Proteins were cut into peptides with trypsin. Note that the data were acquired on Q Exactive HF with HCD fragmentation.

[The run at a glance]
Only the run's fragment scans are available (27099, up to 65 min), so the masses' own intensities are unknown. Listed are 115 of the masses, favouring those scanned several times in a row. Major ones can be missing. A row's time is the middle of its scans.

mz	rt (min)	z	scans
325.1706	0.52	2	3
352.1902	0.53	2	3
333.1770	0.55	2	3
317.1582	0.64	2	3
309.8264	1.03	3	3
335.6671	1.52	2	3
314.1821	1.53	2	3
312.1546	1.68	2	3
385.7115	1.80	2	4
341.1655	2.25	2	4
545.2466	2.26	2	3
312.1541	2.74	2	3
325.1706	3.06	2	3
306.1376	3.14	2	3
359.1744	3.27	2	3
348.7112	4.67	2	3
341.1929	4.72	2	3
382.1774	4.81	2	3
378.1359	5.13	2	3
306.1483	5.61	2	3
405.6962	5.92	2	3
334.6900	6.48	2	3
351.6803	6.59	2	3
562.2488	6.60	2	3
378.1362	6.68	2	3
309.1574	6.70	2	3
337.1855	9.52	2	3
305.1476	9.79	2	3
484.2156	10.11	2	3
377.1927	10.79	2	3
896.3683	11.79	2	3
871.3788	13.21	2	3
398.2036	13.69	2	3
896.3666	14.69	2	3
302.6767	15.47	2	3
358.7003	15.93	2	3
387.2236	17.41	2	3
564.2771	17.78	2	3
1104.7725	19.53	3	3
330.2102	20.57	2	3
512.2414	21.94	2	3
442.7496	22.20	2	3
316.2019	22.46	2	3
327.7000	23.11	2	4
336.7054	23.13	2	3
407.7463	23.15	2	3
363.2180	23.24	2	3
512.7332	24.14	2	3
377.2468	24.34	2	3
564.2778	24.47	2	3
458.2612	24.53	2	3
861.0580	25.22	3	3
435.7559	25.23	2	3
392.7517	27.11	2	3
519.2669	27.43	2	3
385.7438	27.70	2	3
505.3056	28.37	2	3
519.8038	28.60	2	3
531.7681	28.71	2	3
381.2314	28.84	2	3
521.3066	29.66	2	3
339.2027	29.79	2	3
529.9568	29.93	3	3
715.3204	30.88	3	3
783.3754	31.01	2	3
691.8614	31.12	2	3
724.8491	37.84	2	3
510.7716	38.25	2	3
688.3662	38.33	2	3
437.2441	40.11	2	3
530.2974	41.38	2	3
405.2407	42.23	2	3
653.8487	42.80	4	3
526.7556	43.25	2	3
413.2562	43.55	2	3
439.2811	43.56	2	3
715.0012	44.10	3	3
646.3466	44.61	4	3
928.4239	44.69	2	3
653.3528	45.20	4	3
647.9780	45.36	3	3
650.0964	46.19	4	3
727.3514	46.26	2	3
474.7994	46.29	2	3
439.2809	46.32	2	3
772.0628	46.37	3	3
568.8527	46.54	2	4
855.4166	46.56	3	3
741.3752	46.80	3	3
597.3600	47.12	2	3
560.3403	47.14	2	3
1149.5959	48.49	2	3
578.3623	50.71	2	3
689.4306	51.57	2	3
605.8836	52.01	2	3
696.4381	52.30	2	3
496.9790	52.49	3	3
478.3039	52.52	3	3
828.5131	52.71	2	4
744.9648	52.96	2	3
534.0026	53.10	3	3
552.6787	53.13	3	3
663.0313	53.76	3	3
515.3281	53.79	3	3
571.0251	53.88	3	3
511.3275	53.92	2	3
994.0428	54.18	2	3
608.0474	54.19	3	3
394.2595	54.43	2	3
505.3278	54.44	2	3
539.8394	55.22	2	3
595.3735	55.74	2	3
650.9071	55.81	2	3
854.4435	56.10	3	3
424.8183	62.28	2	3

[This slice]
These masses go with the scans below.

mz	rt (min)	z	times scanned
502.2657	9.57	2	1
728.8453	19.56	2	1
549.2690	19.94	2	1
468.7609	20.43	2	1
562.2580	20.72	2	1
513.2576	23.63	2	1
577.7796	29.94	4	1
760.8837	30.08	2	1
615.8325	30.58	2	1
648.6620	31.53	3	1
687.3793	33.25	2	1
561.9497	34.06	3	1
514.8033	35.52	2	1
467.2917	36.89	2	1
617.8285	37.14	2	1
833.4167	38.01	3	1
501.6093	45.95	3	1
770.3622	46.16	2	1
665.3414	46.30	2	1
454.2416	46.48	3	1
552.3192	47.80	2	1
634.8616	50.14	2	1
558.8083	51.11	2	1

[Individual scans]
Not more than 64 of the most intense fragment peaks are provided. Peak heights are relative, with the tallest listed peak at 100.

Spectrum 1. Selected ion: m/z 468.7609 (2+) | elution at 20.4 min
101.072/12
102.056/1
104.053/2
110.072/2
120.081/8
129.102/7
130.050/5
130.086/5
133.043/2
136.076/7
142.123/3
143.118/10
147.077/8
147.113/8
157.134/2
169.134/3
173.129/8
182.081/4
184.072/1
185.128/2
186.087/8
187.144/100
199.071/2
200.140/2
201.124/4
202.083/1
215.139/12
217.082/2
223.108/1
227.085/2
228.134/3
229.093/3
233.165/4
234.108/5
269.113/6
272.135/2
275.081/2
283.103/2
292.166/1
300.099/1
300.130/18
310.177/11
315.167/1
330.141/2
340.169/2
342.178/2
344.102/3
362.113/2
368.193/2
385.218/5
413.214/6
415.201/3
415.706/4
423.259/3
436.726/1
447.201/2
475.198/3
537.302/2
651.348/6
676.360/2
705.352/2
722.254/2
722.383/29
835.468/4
Suggested sequence: TLANNIYK
Confidence: 99%
Identified fragments: 187.144 a2; 722.383 y6; 300.130 int(ANN); 215.139 b2; 310.177 y2; 186.087 int(AN); 147.113 y1; 129.102 y1-H2O; 136.076 imm Y; 651.348 y5; 413.214 int(LANN); 130.086 y1-NH3; 835.468 y7; 423.259 y3; 228.134 int(NI); 229.093 int(NN); 200.140 int(NI-CO); 705.352 y6-NH3; 157.134 int(LA-CO); 537.302 y4; 185.128 int(LA); 342.178 int(NNI); 292.166 y2-H2O

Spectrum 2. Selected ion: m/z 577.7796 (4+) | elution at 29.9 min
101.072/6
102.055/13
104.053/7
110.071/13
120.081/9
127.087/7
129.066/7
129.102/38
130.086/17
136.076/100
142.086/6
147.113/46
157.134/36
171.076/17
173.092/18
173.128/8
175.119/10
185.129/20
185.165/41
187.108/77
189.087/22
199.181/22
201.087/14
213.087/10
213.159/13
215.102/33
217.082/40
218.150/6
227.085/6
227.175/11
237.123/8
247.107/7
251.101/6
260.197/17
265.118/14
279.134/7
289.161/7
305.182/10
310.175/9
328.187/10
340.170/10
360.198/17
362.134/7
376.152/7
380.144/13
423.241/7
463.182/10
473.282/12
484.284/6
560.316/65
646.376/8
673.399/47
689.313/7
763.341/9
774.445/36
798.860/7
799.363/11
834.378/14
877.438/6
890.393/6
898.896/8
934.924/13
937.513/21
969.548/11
Suggested sequence: DVLLAEAANC[Carbamidomethyl]HYHVC[Carbamidomethyl]HISAK
Confidence: 90%
Identified fragments: 136.076 imm Y; 187.108 a2; 147.113 y1; 129.102 y1-H2O; 215.102 b2; 130.086 y1-NH3; 834.378 y14++; 110.071 imm H; 102.055 imm E; 799.363 y13++ iso1; 328.187 b3; 305.182 y3; 763.341 y12++; 310.175 b3-H2O; 898.896 y15++; 798.860 y13++; 890.393 y15-NH3++; 218.150 y2
Probably mixed in: TDYTLSIANR/2 at m/z 577.30, with 175.119 y1; 217.082 b2; 289.161 y2; 360.198 y3; 380.144 b3; 473.282 y4; 560.316 y5; 673.399 y6; 774.445 y7; 937.513 y8

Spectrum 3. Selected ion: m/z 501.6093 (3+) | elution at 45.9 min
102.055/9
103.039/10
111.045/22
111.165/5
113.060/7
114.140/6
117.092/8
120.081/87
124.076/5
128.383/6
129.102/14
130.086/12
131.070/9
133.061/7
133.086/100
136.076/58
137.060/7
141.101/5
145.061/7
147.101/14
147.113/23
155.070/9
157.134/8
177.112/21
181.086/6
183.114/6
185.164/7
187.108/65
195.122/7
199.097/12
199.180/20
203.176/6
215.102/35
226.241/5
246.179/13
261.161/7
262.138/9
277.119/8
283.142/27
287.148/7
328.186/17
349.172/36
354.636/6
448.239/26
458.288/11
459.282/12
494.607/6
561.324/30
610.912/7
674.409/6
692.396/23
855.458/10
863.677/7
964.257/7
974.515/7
Suggested sequence: DVLLSGGDALLVSDK with an M+1 precursor
Confidence: 99%
Identified fragments: 187.108 a2; 349.172 y3; 215.102 b2; 561.324 y5; 448.239 y4; 147.113 y1; 328.186 b3; 129.102 y1-H2O; 130.086 y1-NH3; 262.138 y2; 974.515 y10; 674.409 y6

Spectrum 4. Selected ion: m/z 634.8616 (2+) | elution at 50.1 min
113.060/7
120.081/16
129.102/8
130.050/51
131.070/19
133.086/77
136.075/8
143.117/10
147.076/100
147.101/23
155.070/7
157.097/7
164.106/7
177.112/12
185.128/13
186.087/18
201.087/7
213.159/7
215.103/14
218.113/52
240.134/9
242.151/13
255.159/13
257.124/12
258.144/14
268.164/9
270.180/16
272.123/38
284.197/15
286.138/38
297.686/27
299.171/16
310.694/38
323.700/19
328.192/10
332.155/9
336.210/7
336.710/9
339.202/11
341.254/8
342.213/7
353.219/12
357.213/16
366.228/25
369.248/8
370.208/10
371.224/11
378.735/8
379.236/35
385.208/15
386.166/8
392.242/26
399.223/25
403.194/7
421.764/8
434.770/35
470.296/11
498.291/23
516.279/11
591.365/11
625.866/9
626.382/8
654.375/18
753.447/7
Suggested sequence: VDGLLVGVIANAQ
Confidence: 99%
Identified fragments: 147.076 y1; 218.113 y2; 130.050 y1-NH3; 272.123 b3; 286.138 int(DGL); 399.223 int(DGLL); 498.291 b5; 654.375 b7; 270.180 int(LVG); 299.171 int(IAN); 357.213 a4; 284.197 int(GLL); 385.208 b4; 215.103 b2; 257.124 int(ANA); 516.279 y5; 470.296 a5; 370.208 int(IANA); 625.866 precursor-H2O++; 332.155 y3; 626.382 a7; 386.166 y4-NH3; 369.248 int(LVGV); 201.087 y2-NH3; 753.447 b8; 403.194 y4

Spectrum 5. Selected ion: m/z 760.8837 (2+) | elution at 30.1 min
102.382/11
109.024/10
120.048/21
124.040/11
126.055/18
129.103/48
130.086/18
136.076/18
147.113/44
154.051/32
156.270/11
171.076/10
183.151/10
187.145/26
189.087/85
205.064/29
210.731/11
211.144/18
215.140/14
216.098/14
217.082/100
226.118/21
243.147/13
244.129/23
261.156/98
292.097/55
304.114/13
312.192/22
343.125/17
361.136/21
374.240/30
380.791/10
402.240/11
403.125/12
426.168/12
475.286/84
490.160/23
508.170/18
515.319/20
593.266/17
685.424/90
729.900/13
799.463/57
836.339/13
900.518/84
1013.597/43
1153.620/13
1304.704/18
Suggested sequence: SESGM[Oxidation]ITNPITLNK
Confidence: 99%
Identified fragments: 217.082 b2; 261.156 y2; 685.424 y6; 189.087 a2; 475.286 y4; 900.518 y8; 799.463 y7; 292.097 int(SGM[Oxidation]); 129.103 y1-H2O; 147.113 y1; 1013.597 y9; 374.240 y3; 205.064 int(GM[Oxidation]); 187.145 int(IT-CO); 244.129 y2-NH3; 490.160 b5-H2O; 312.192 int(PIT); 361.136 b4; 130.086 y1-NH3; 211.144 int(PI); 508.170 b5; 343.125 b4-H2O; 215.140 int(IT); 216.098 int(TN); 304.114 b3; 243.147 y2-H2O; 836.339 b8; 183.151 int(PI-CO)

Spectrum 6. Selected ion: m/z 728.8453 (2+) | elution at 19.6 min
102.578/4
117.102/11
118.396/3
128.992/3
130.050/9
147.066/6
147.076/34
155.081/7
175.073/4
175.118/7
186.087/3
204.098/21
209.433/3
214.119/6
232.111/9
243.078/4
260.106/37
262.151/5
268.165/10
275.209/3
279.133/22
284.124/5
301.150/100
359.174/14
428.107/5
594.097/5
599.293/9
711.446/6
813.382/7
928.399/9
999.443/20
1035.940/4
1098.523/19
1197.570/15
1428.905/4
Suggested sequence: VC[Carbamidomethyl]VVADDVAHESR
Confidence: 99%
Identified fragments: 260.106 b2; 999.443 y9; 1098.523 y10; 1197.570 y11; 359.174 b3; 928.399 y8; 599.293 y5; 232.111 a2; 175.118 y1; 813.382 y7; 262.151 y2

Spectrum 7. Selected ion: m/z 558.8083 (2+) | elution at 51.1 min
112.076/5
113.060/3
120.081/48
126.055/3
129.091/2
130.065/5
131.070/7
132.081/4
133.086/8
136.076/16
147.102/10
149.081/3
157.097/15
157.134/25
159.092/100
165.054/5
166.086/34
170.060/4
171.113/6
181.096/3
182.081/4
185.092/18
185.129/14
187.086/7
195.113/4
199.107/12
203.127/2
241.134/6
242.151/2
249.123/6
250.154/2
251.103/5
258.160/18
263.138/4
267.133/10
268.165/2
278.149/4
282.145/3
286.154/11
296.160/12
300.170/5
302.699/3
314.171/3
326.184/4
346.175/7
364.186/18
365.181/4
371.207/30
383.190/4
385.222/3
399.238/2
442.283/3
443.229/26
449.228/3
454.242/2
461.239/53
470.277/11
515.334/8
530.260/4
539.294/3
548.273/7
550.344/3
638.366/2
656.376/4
Suggested sequence: ALWVVSPPTF
Confidence: 99%
Identified fragments: 159.092 imm W; 461.239 y4; 120.081 imm F; 166.086 y1; 371.207 b3; 443.229 y4-H2O; 157.134 a2; 364.186 y3; 185.092 int(SP); 258.160 int(WV-CO); 157.097 int(SP-CO); 185.129 b2; 199.107 int(PT); 296.160 int(PPT); 470.277 b4; 286.154 int(WV); 267.133 y2; 548.273 y5; 346.175 y3-H2O; 171.113 int(PT-CO); 249.123 y2-H2O; 300.170 int(LW); 530.260 y5-H2O; 278.149 int(PPT-H2O); 195.113 int(PP); 656.376 b6; 383.190 int(SPPT); 442.283 a4; 385.222 int(WVV); 282.145 int(SPP); 181.096 int(PT-H2O); 638.366 b6-H2O; 399.238 int(LWV)

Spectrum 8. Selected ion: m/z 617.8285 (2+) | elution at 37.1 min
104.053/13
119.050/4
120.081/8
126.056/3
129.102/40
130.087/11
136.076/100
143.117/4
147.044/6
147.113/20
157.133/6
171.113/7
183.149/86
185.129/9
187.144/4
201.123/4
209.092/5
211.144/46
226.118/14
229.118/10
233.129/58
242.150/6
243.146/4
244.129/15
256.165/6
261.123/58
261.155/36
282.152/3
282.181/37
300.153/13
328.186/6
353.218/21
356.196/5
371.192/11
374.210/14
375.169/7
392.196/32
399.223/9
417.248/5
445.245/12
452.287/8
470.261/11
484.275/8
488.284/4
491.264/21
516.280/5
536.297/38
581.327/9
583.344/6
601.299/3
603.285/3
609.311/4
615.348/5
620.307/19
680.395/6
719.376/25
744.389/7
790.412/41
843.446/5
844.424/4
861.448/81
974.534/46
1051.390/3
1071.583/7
Suggested sequence: YPLAAVEVMNK
Confidence: 99%
Identified fragments: 136.076 imm Y; 183.149 int(PL-CO); 861.448 y8; 261.123 b2; 233.129 a2; 211.144 int(PL); 974.534 y9; 790.412 y7; 129.102 y1-H2O; 536.297 y10++; 282.181 int(PLA); 261.155 y2; 392.196 y3; 719.376 y6; 491.264 y4; 353.218 int(PLAA); 147.113 y1; 620.307 y5; 244.129 y2-NH3; 374.210 b3; 300.153 int(AVE); 104.053 imm M; 445.245 b4; 371.192 int(AAVE); 130.087 y1-NH3; 229.118 int(VE); 185.129 int(LA); 399.223 int(AVEV); 581.327 int(PLAAVE); 452.287 int(PLAAV); 171.113 int(AV); 744.389 b7; 1071.583 y10; 375.169 y3-NH3; 328.186 int(VEV); 157.133 int(LA-CO); 256.165 int(LAA); 242.150 int(AAV); 417.248 a4; 516.280 b5; 356.196 b3-H2O; 615.348 b6; 201.123 int(VE-CO); 844.424 y8-NH3; 143.117 int(AV-CO); 488.284 a5; 243.146 y2-H2O; 609.311 precursor-NH3++; 603.285 y5-NH3

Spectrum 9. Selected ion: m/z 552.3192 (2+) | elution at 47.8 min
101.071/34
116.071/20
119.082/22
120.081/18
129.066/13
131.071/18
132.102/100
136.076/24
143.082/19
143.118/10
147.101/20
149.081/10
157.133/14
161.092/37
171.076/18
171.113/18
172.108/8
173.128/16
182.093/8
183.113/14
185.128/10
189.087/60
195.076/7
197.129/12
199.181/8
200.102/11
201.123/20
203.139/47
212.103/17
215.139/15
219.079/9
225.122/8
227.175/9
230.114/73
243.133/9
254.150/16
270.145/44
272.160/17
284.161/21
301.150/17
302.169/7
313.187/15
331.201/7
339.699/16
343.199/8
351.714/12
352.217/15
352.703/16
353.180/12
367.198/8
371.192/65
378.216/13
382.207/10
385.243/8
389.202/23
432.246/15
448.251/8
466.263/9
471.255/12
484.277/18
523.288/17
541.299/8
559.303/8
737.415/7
Suggested sequence: STVTIGLTQAL
Confidence: 99%
Identified fragments: 132.102 y1; 371.192 b4-H2O; 189.087 b2; 203.139 y2; 270.145 b3-H2O; 161.092 a2; 101.071 imm Q; 389.202 b4; 284.161 int(TVT-H2O); 171.076 b2-H2O; 484.277 b5-H2O; 301.150 int(TQA); 272.160 int(TIG); 254.150 int(TIG-H2O); 313.187 y3-H2O; 432.246 y4; 185.128 y2-H2O; 343.199 int(LTQ); 541.299 b6-H2O; 559.303 b6; 385.243 int(TIGL); 331.201 y3; 302.169 int(TVT)

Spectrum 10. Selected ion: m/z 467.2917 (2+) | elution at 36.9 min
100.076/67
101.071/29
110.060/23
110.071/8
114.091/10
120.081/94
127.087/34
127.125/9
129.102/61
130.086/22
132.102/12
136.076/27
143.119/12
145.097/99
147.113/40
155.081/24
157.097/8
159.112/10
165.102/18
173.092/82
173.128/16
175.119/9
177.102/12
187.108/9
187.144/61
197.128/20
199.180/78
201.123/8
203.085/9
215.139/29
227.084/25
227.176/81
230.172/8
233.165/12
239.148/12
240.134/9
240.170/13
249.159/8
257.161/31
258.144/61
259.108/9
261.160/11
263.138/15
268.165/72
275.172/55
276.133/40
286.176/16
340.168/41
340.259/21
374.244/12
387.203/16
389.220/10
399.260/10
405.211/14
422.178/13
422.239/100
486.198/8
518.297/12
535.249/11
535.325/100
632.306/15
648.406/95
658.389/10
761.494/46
Suggested sequence: ATIIIFQK
Confidence: 99%
Identified fragments: 535.325 y4; 422.239 y3; 145.097 a2; 648.406 y5; 120.081 imm F; 173.092 b2; 227.176 int(II); 199.180 int(II-CO); 268.165 y4++; 187.144 int(TI-CO); 258.144 y2-NH3; 129.102 y1-H2O; 275.172 y2; 761.494 y6; 276.133 int(FQ); 147.113 y1; 257.161 y2-H2O; 101.071 imm Q; 215.139 int(TI); 155.081 b2-H2O; 130.086 y1-NH3; 340.259 int(III); 197.128 int(TI-H2O); 286.176 b3; 405.211 y3-NH3; 374.244 int(IIF); 518.297 y4-NH3; 233.165 int(IF-CO); 261.160 int(IF); 389.220 int(IFQ); 399.260 b4

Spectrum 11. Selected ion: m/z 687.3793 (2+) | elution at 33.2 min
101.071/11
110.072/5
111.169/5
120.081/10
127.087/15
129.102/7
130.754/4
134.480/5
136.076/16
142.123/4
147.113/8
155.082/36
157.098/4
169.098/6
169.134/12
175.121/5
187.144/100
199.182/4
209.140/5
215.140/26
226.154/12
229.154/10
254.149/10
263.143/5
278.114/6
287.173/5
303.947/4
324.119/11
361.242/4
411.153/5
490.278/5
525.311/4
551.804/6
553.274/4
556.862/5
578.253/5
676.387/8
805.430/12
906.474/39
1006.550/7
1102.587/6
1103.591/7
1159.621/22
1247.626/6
Suggested sequence: TIGPVTESVETLK
Confidence: 99%
Identified fragments: 187.144 a2; 906.474 y8; 155.082 int(GP); 215.140 b2; 1159.621 y11; 127.087 int(GP-CO); 805.430 y7; 254.149 b3-H2O; 147.113 y1; 676.387 y6; 129.102 y1-H2O; 1103.591 y10 iso1; 1102.587 y10; 551.804 y10++; 490.278 y4; 361.242 y3

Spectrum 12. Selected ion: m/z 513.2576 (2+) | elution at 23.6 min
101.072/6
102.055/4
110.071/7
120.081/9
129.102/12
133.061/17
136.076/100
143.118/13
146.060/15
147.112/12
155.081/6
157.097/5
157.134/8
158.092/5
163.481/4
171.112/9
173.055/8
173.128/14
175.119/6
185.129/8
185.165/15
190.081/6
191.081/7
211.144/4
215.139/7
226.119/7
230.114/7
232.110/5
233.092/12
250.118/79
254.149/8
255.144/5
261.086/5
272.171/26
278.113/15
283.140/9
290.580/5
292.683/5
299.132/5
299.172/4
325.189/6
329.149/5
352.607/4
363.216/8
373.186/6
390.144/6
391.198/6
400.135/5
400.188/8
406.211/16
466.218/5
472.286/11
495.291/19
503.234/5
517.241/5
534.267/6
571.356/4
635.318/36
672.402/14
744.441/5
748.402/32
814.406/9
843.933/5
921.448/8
Suggested sequence: NYLTQC[Carbamidomethyl]VK
Confidence: 98%
Identified fragments: 136.076 imm Y; 250.118 a2; 635.318 y5; 748.402 y6; 406.211 y3; 278.113 b2; 147.112 y1; 129.102 y1-H2O; 230.114 int(TQ); 215.139 int(LT); 534.267 y4; 390.144 int(TQC[Carbamidomethyl]); 101.072 imm Q; 373.186 b3-H2O; 391.198 b3; 517.241 y4-NH3; 261.086 b2-NH3

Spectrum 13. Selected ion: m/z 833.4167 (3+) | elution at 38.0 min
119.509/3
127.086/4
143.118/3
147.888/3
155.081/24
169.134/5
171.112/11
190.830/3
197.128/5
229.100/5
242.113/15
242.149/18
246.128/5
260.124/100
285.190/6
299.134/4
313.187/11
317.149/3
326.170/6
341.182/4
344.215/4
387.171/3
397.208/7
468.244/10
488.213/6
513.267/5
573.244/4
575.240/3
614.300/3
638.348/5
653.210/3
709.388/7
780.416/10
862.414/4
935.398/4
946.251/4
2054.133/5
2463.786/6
Suggested sequence: VAAAPVEAAPAATATTGGTTITSPMPGS
Confidence: 90%
Identified fragments: 260.124 y3; 155.081 int(PG); 242.149 b3; 242.113 y3-H2O; 313.187 b4; 171.112 b2; 780.416 b9; 468.244 int(PVEAA); 709.388 b8; 397.208 int(APVE); 488.213 y5; 285.190 a4; 326.170 int(PVE); 513.267 int(PAATAT); 197.128 int(PV); 638.348 b7; 229.100 int(PM); 169.134 int(PV-CO); 127.086 int(PG-CO); 341.182 int(PAAT); 575.240 y6; 143.118 a2

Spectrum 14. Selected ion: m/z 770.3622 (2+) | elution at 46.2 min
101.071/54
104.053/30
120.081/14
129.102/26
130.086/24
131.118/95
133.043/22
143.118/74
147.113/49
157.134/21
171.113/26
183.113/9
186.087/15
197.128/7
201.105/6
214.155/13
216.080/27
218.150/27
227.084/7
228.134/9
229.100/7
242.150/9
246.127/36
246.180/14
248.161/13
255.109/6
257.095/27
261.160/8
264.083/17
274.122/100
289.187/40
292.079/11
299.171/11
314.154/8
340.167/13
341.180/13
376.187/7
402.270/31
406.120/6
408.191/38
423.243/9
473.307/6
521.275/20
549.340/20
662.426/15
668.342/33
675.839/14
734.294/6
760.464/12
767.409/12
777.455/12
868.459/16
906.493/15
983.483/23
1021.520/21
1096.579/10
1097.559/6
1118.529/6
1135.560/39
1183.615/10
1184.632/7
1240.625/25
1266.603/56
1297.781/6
Suggested sequence: LC[Carbamidomethyl]MNDEDLFLAAK
Confidence: 99%
Identified fragments: 274.122 b2; 1266.603 y11; 147.113 y1; 289.187 y3; 1135.560 y10; 246.127 a2; 402.270 y4; 104.053 imm M; 218.150 y2; 129.102 y1-H2O; 130.086 y1-NH3; 133.043 imm C(cam); 1021.520 y9; 549.340 y5; 662.426 y6; 906.493 y8; 120.081 imm F; 777.455 y7; 376.187 int(DLF); 1118.529 y10-NH3; 406.120 int(C[Carbamidomethyl]MN)

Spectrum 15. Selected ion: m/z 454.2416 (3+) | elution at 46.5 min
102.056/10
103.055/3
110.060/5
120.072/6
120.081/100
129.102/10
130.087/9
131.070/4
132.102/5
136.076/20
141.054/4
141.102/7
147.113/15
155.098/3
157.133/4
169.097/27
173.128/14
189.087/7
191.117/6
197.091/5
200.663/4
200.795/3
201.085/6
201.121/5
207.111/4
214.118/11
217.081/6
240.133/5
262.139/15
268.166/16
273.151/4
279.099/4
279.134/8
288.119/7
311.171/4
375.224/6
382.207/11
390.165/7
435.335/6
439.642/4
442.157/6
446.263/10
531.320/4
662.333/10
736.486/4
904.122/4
Suggested sequence: VNPAVAFSEALDK
Confidence: 99%
Identified fragments: 120.081 imm F; 169.097 int(PA); 268.166 int(PAV); 262.139 y2; 147.113 y1; 214.118 b2; 382.207 b4; 102.056 imm E; 446.263 y4; 662.333 y6; 129.102 y1-H2O; 130.087 y1-NH3; 288.119 int(SEA); 189.087 int(SE-CO); 141.102 int(PA-CO); 375.224 y3; 217.081 int(SE); 201.085 int(EA); 197.091 b2-NH3; 311.171 b3

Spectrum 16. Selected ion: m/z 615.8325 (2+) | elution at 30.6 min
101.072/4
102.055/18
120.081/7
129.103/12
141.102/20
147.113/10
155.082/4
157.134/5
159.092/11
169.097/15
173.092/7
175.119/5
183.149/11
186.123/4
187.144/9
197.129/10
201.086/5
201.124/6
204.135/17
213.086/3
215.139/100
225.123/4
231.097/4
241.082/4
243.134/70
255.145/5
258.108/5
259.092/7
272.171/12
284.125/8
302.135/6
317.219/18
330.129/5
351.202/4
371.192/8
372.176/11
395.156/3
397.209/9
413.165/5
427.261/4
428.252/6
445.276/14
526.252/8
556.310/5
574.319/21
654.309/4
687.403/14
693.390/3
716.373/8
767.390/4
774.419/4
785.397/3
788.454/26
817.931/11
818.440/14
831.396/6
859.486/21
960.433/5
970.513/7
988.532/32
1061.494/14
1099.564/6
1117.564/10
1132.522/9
Suggested sequence: LEEATIEQLGK
Confidence: 99%
Identified fragments: 215.139 a2; 243.134 b2; 988.532 y9; 788.454 y7; 574.319 y5; 859.486 y8; 102.055 imm E; 317.219 y3; 204.135 y2; 687.403 y6; 445.276 y4; 129.103 y1-H2O; 372.176 b3; 1117.564 y10; 147.113 y1; 284.125 int(EAT-H2O); 371.192 int(IEQ); 526.252 b5-H2O; 970.513 y9-H2O; 259.092 int(EE); 173.092 int(AT); 428.252 y4-NH3; 1099.564 y10-H2O; 302.135 int(EAT); 258.108 int(EQ); 201.086 int(EA); 330.129 int(EEA); 556.310 y5-H2O; 225.123 b2-H2O; 241.082 int(EE-H2O); 101.072 imm Q; 155.082 int(AT-H2O); 186.123 y2-H2O; 231.097 int(EE-CO)

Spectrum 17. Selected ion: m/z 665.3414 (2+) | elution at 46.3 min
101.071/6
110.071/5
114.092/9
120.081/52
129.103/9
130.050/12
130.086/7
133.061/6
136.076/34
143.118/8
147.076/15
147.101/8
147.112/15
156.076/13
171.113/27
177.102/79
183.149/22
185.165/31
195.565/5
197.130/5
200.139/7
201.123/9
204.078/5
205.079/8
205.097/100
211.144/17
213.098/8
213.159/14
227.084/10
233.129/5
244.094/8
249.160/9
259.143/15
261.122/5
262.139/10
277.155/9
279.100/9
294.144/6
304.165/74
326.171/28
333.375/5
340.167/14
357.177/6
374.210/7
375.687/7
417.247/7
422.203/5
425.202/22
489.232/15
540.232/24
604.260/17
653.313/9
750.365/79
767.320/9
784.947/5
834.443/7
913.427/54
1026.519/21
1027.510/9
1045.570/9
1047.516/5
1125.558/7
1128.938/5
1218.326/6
Suggested sequence: GFVIYPIDYDK
Confidence: 99%
Identified fragments: 205.097 b2; 750.365 y6; 177.102 a2; 304.165 b3; 913.427 y7; 120.081 imm F; 136.076 imm Y; 185.165 int(VI-CO); 326.171 int(PID); 540.232 y4; 183.149 int(PI-CO); 425.202 y3; 1026.519 y8; 211.144 int(PI); 604.260 int(PIDYD); 147.112 y1; 489.232 int(YPID); 213.159 int(VI); 262.139 y2; 277.155 int(IY); 653.313 y5; 129.103 y1-H2O; 249.160 int(IY-CO); 417.247 b4; 375.687 y6++; 130.086 y1-NH3; 261.122 int(YP); 233.129 int(YP-CO)

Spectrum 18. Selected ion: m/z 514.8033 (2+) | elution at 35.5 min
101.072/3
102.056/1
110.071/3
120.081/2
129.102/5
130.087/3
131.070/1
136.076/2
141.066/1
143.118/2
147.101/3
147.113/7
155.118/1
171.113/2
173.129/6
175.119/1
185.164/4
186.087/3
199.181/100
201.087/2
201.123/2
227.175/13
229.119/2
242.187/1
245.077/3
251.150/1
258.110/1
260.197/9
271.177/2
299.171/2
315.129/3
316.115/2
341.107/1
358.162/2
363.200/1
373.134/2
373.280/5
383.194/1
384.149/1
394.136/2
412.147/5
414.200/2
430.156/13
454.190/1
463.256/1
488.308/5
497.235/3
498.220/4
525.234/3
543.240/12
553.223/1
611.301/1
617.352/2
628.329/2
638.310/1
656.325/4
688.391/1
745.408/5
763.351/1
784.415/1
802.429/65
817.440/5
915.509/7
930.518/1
Suggested sequence: LIGGAEDILK
Confidence: 99%
Identified fragments: 199.181 a2; 802.429 y8; 227.175 b2; 260.197 y2; 147.113 y1; 915.509 y9; 373.280 y3; 745.408 y7; 488.308 y4; 129.102 y1-H2O; 656.325 b7; 186.087 int(GGA); 315.129 int(GGAE); 245.077 int(ED); 130.087 y1-NH3; 171.113 int(IG); 373.134 int(GAED); 628.329 a7; 617.352 y5; 316.115 int(AED); 299.171 int(IGGA); 201.123 int(DI-CO); 358.162 int(EDI); 229.119 int(DI); 201.087 int(AE); 143.118 int(IG-CO); 688.391 y6; 102.056 imm E; 784.415 y8-H2O; 258.110 int(GAE); 638.310 b7-H2O; 242.187 y2-H2O

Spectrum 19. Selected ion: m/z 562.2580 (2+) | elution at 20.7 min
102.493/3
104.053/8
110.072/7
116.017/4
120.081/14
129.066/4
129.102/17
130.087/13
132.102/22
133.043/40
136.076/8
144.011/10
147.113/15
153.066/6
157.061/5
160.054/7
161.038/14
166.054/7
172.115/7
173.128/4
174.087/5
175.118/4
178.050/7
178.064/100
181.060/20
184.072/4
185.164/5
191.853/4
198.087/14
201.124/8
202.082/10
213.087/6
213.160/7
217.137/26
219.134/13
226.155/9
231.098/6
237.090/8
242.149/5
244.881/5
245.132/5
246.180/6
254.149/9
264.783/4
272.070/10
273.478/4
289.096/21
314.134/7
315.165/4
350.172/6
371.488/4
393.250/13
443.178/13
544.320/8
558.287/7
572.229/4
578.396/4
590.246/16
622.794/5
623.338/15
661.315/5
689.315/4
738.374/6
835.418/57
Suggested sequence: C[Carbamidomethyl]QPDTEFVK
Confidence: 99%
Identified fragments: 835.418 y7; 133.043 a1; 289.096 b2; 129.102 y1-H2O; 590.246 int(PDTEF); 147.113 y1; 623.338 y5; 120.081 imm F; 443.178 int(PDTE); 130.087 y1-NH3; 393.250 y3; 272.070 b2-NH3; 314.134 int(PDT); 246.180 y2; 689.315 int(PDTEFV)

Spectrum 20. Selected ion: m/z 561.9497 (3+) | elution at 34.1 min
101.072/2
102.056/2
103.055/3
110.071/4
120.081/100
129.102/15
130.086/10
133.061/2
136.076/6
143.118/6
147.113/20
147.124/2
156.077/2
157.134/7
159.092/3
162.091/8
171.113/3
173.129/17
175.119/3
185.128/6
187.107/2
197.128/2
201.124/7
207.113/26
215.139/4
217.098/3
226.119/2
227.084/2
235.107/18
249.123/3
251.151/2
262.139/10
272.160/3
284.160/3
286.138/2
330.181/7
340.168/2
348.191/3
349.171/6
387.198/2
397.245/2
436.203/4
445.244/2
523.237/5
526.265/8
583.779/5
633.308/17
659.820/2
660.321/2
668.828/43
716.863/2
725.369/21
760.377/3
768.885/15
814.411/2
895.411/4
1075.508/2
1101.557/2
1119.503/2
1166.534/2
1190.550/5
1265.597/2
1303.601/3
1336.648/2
Suggested sequence: FSIAVDRPFQSSSDK
Confidence: 99%
Identified fragments: 120.081 imm F; 668.828 y12++; 207.113 a2; 725.369 y13++; 147.113 y1; 235.107 b2; 173.129 int(SI-CO); 633.308 y11++; 768.885 y14++; 129.102 y1-H2O; 262.139 y2; 130.086 y1-NH3; 526.265 y9++; 201.124 int(SI); 157.134 int(IA-CO); 330.181 b3-H2O; 349.171 y3; 143.118 int(AV-CO); 185.128 int(IA); 583.779 y10++; 523.237 y5; 895.411 y8; 436.203 y4; 217.098 b2-H2O; 171.113 int(AV); 348.191 b3; 272.160 int(SIA); 716.863 y13-NH3++; 660.321 b12-NH3++ iso1; 1166.534 y10; 659.820 b12-NH3++; 1336.648 y12; 101.072 imm Q; 286.138 int(AVD)

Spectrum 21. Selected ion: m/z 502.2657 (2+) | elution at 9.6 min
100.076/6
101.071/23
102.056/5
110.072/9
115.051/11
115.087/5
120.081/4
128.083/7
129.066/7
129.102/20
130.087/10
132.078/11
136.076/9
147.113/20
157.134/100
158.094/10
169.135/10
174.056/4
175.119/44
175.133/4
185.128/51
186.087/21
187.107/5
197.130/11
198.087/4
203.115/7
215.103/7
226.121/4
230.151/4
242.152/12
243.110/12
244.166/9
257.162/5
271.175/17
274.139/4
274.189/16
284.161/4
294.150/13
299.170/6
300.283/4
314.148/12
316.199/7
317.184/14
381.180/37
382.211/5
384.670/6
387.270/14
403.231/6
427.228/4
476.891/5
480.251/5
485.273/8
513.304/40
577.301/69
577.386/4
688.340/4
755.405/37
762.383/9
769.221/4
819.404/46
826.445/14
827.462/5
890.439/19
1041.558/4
Suggested sequence: LAGGQPVSM[Oxidation]K
Confidence: 99%
Identified fragments: 157.134 a2; 577.301 y5; 185.128 b2; 819.404 y8; 513.304 y5-CH4SO; 381.180 y3; 755.405 y8-CH4SO; 101.071 imm Q; 186.087 int(GQ); 129.102 y1-H2O; 147.113 y1; 890.439 y9; 271.175 a4; 317.184 y3-CH4SO; 826.445 y9-CH4SO; 294.150 y2; 243.110 int(GGQ); 314.148 int(AGGQ); 242.152 b3; 115.051 int(GG); 197.130 int(PV); 169.135 int(PV-CO); 130.087 y1-NH3; 158.094 int(GQ-CO); 762.383 y7; 129.066 int(AG); 299.170 b4; 480.251 y4; 382.211 int(GQPV); 187.107 int(VS); 284.161 int(PVS); 688.340 y6-NH3; 427.228 b5; 230.151 y2-CH4SO

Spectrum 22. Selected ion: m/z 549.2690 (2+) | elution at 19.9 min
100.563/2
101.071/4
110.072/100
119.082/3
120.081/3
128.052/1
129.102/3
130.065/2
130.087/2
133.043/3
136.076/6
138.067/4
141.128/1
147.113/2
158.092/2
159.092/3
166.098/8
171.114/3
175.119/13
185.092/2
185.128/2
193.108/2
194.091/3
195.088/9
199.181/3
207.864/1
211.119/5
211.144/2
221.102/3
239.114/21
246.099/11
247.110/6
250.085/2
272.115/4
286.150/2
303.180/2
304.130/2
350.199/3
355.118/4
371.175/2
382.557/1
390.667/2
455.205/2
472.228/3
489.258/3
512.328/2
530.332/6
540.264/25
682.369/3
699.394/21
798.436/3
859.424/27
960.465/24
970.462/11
Suggested sequence: HTC[Carbamidomethyl]PLWQR
Confidence: 99%
Identified fragments: 110.072 imm H; 859.424 y6; 540.264 precursor-H2O++; 960.465 y7; 699.394 y5; 239.114 b2; 175.119 y1; 211.119 a2; 101.071 imm Q; 159.092 imm W; 472.228 y3-NH3; 221.102 b2-H2O; 350.199 y5++; 489.258 y3; 133.043 imm C(cam); 682.369 y5-NH3; 286.150 y2-NH3; 371.175 int(C[Carbamidomethyl]PL); 211.144 int(PL); 303.180 y2; 158.092 y1-NH3

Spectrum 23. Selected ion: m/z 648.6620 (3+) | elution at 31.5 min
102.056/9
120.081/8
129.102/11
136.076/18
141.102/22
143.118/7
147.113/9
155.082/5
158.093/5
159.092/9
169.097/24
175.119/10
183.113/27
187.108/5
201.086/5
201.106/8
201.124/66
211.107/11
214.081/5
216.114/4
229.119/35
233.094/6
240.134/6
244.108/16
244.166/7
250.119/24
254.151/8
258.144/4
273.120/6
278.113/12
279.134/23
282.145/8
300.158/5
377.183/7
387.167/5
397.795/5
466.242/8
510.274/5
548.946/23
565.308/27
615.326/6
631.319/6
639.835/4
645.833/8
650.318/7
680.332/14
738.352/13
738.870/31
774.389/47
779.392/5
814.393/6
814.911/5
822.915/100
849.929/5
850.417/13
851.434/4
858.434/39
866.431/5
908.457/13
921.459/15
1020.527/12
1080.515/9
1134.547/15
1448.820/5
Suggested sequence: EVAPAWRPNGSVDVQYR
Confidence: 99%
Identified fragments: 822.915 y14++; 201.124 a2; 774.389 y13++; 858.434 y15++; 229.119 b2; 738.870 y12++; 565.308 y4; 169.097 int(AP); 548.946 y14+++; 141.102 int(AP-CO); 136.076 imm Y; 1134.547 y10; 680.332 y5; 211.107 b2-H2O; 175.119 y1; 159.092 imm W; 102.056 a1; 282.145 b3-H2O; 466.242 y3; 645.833 y11++; 814.393 y14-NH3++; 240.134 int(APA); 187.108 int(SV); 866.431 y7; 849.929 y15-NH3++; 158.093 y1-NH3; 300.158 b3; 779.392 y6

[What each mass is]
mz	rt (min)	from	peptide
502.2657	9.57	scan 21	LAGGQPVSM[Oxidation]K
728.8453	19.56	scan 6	VC[Carbamidomethyl]VVADDVAHESR
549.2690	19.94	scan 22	HTC[Carbamidomethyl]PLWQR
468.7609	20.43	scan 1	TLANNIYK
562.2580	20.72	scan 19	C[Carbamidomethyl]QPDTEFVK
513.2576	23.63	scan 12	NYLTQC[Carbamidomethyl]VK
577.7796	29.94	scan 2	DVLLAEAANC[Carbamidomethyl]HYHVC[Carbamidomethyl]HISAK
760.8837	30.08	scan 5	SESGM[Oxidation]ITNPITLNK
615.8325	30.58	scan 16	LEEATIEQLGK
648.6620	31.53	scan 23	EVAPAWRPNGSVDVQYR
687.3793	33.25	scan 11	TIGPVTESVETLK
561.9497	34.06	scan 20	FSIAVDRPFQSSSDK
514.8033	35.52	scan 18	LIGGAEDILK
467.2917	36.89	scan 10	ATIIIFQK
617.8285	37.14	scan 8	YPLAAVEVMNK
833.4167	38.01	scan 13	VAAAPVEAAPAATATTGGTTITSPMPGS
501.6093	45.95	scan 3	DVLLSGGDALLVSDK with an M+1 precursor
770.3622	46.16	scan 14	LC[Carbamidomethyl]MNDEDLFLAAK
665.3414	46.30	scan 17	GFVIYPIDYDK
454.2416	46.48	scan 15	VNPAVAFSEALDK
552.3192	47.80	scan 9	STVTIGLTQAL
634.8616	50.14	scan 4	VDGLLVGVIANAQ
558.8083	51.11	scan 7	ALWVVSPPTF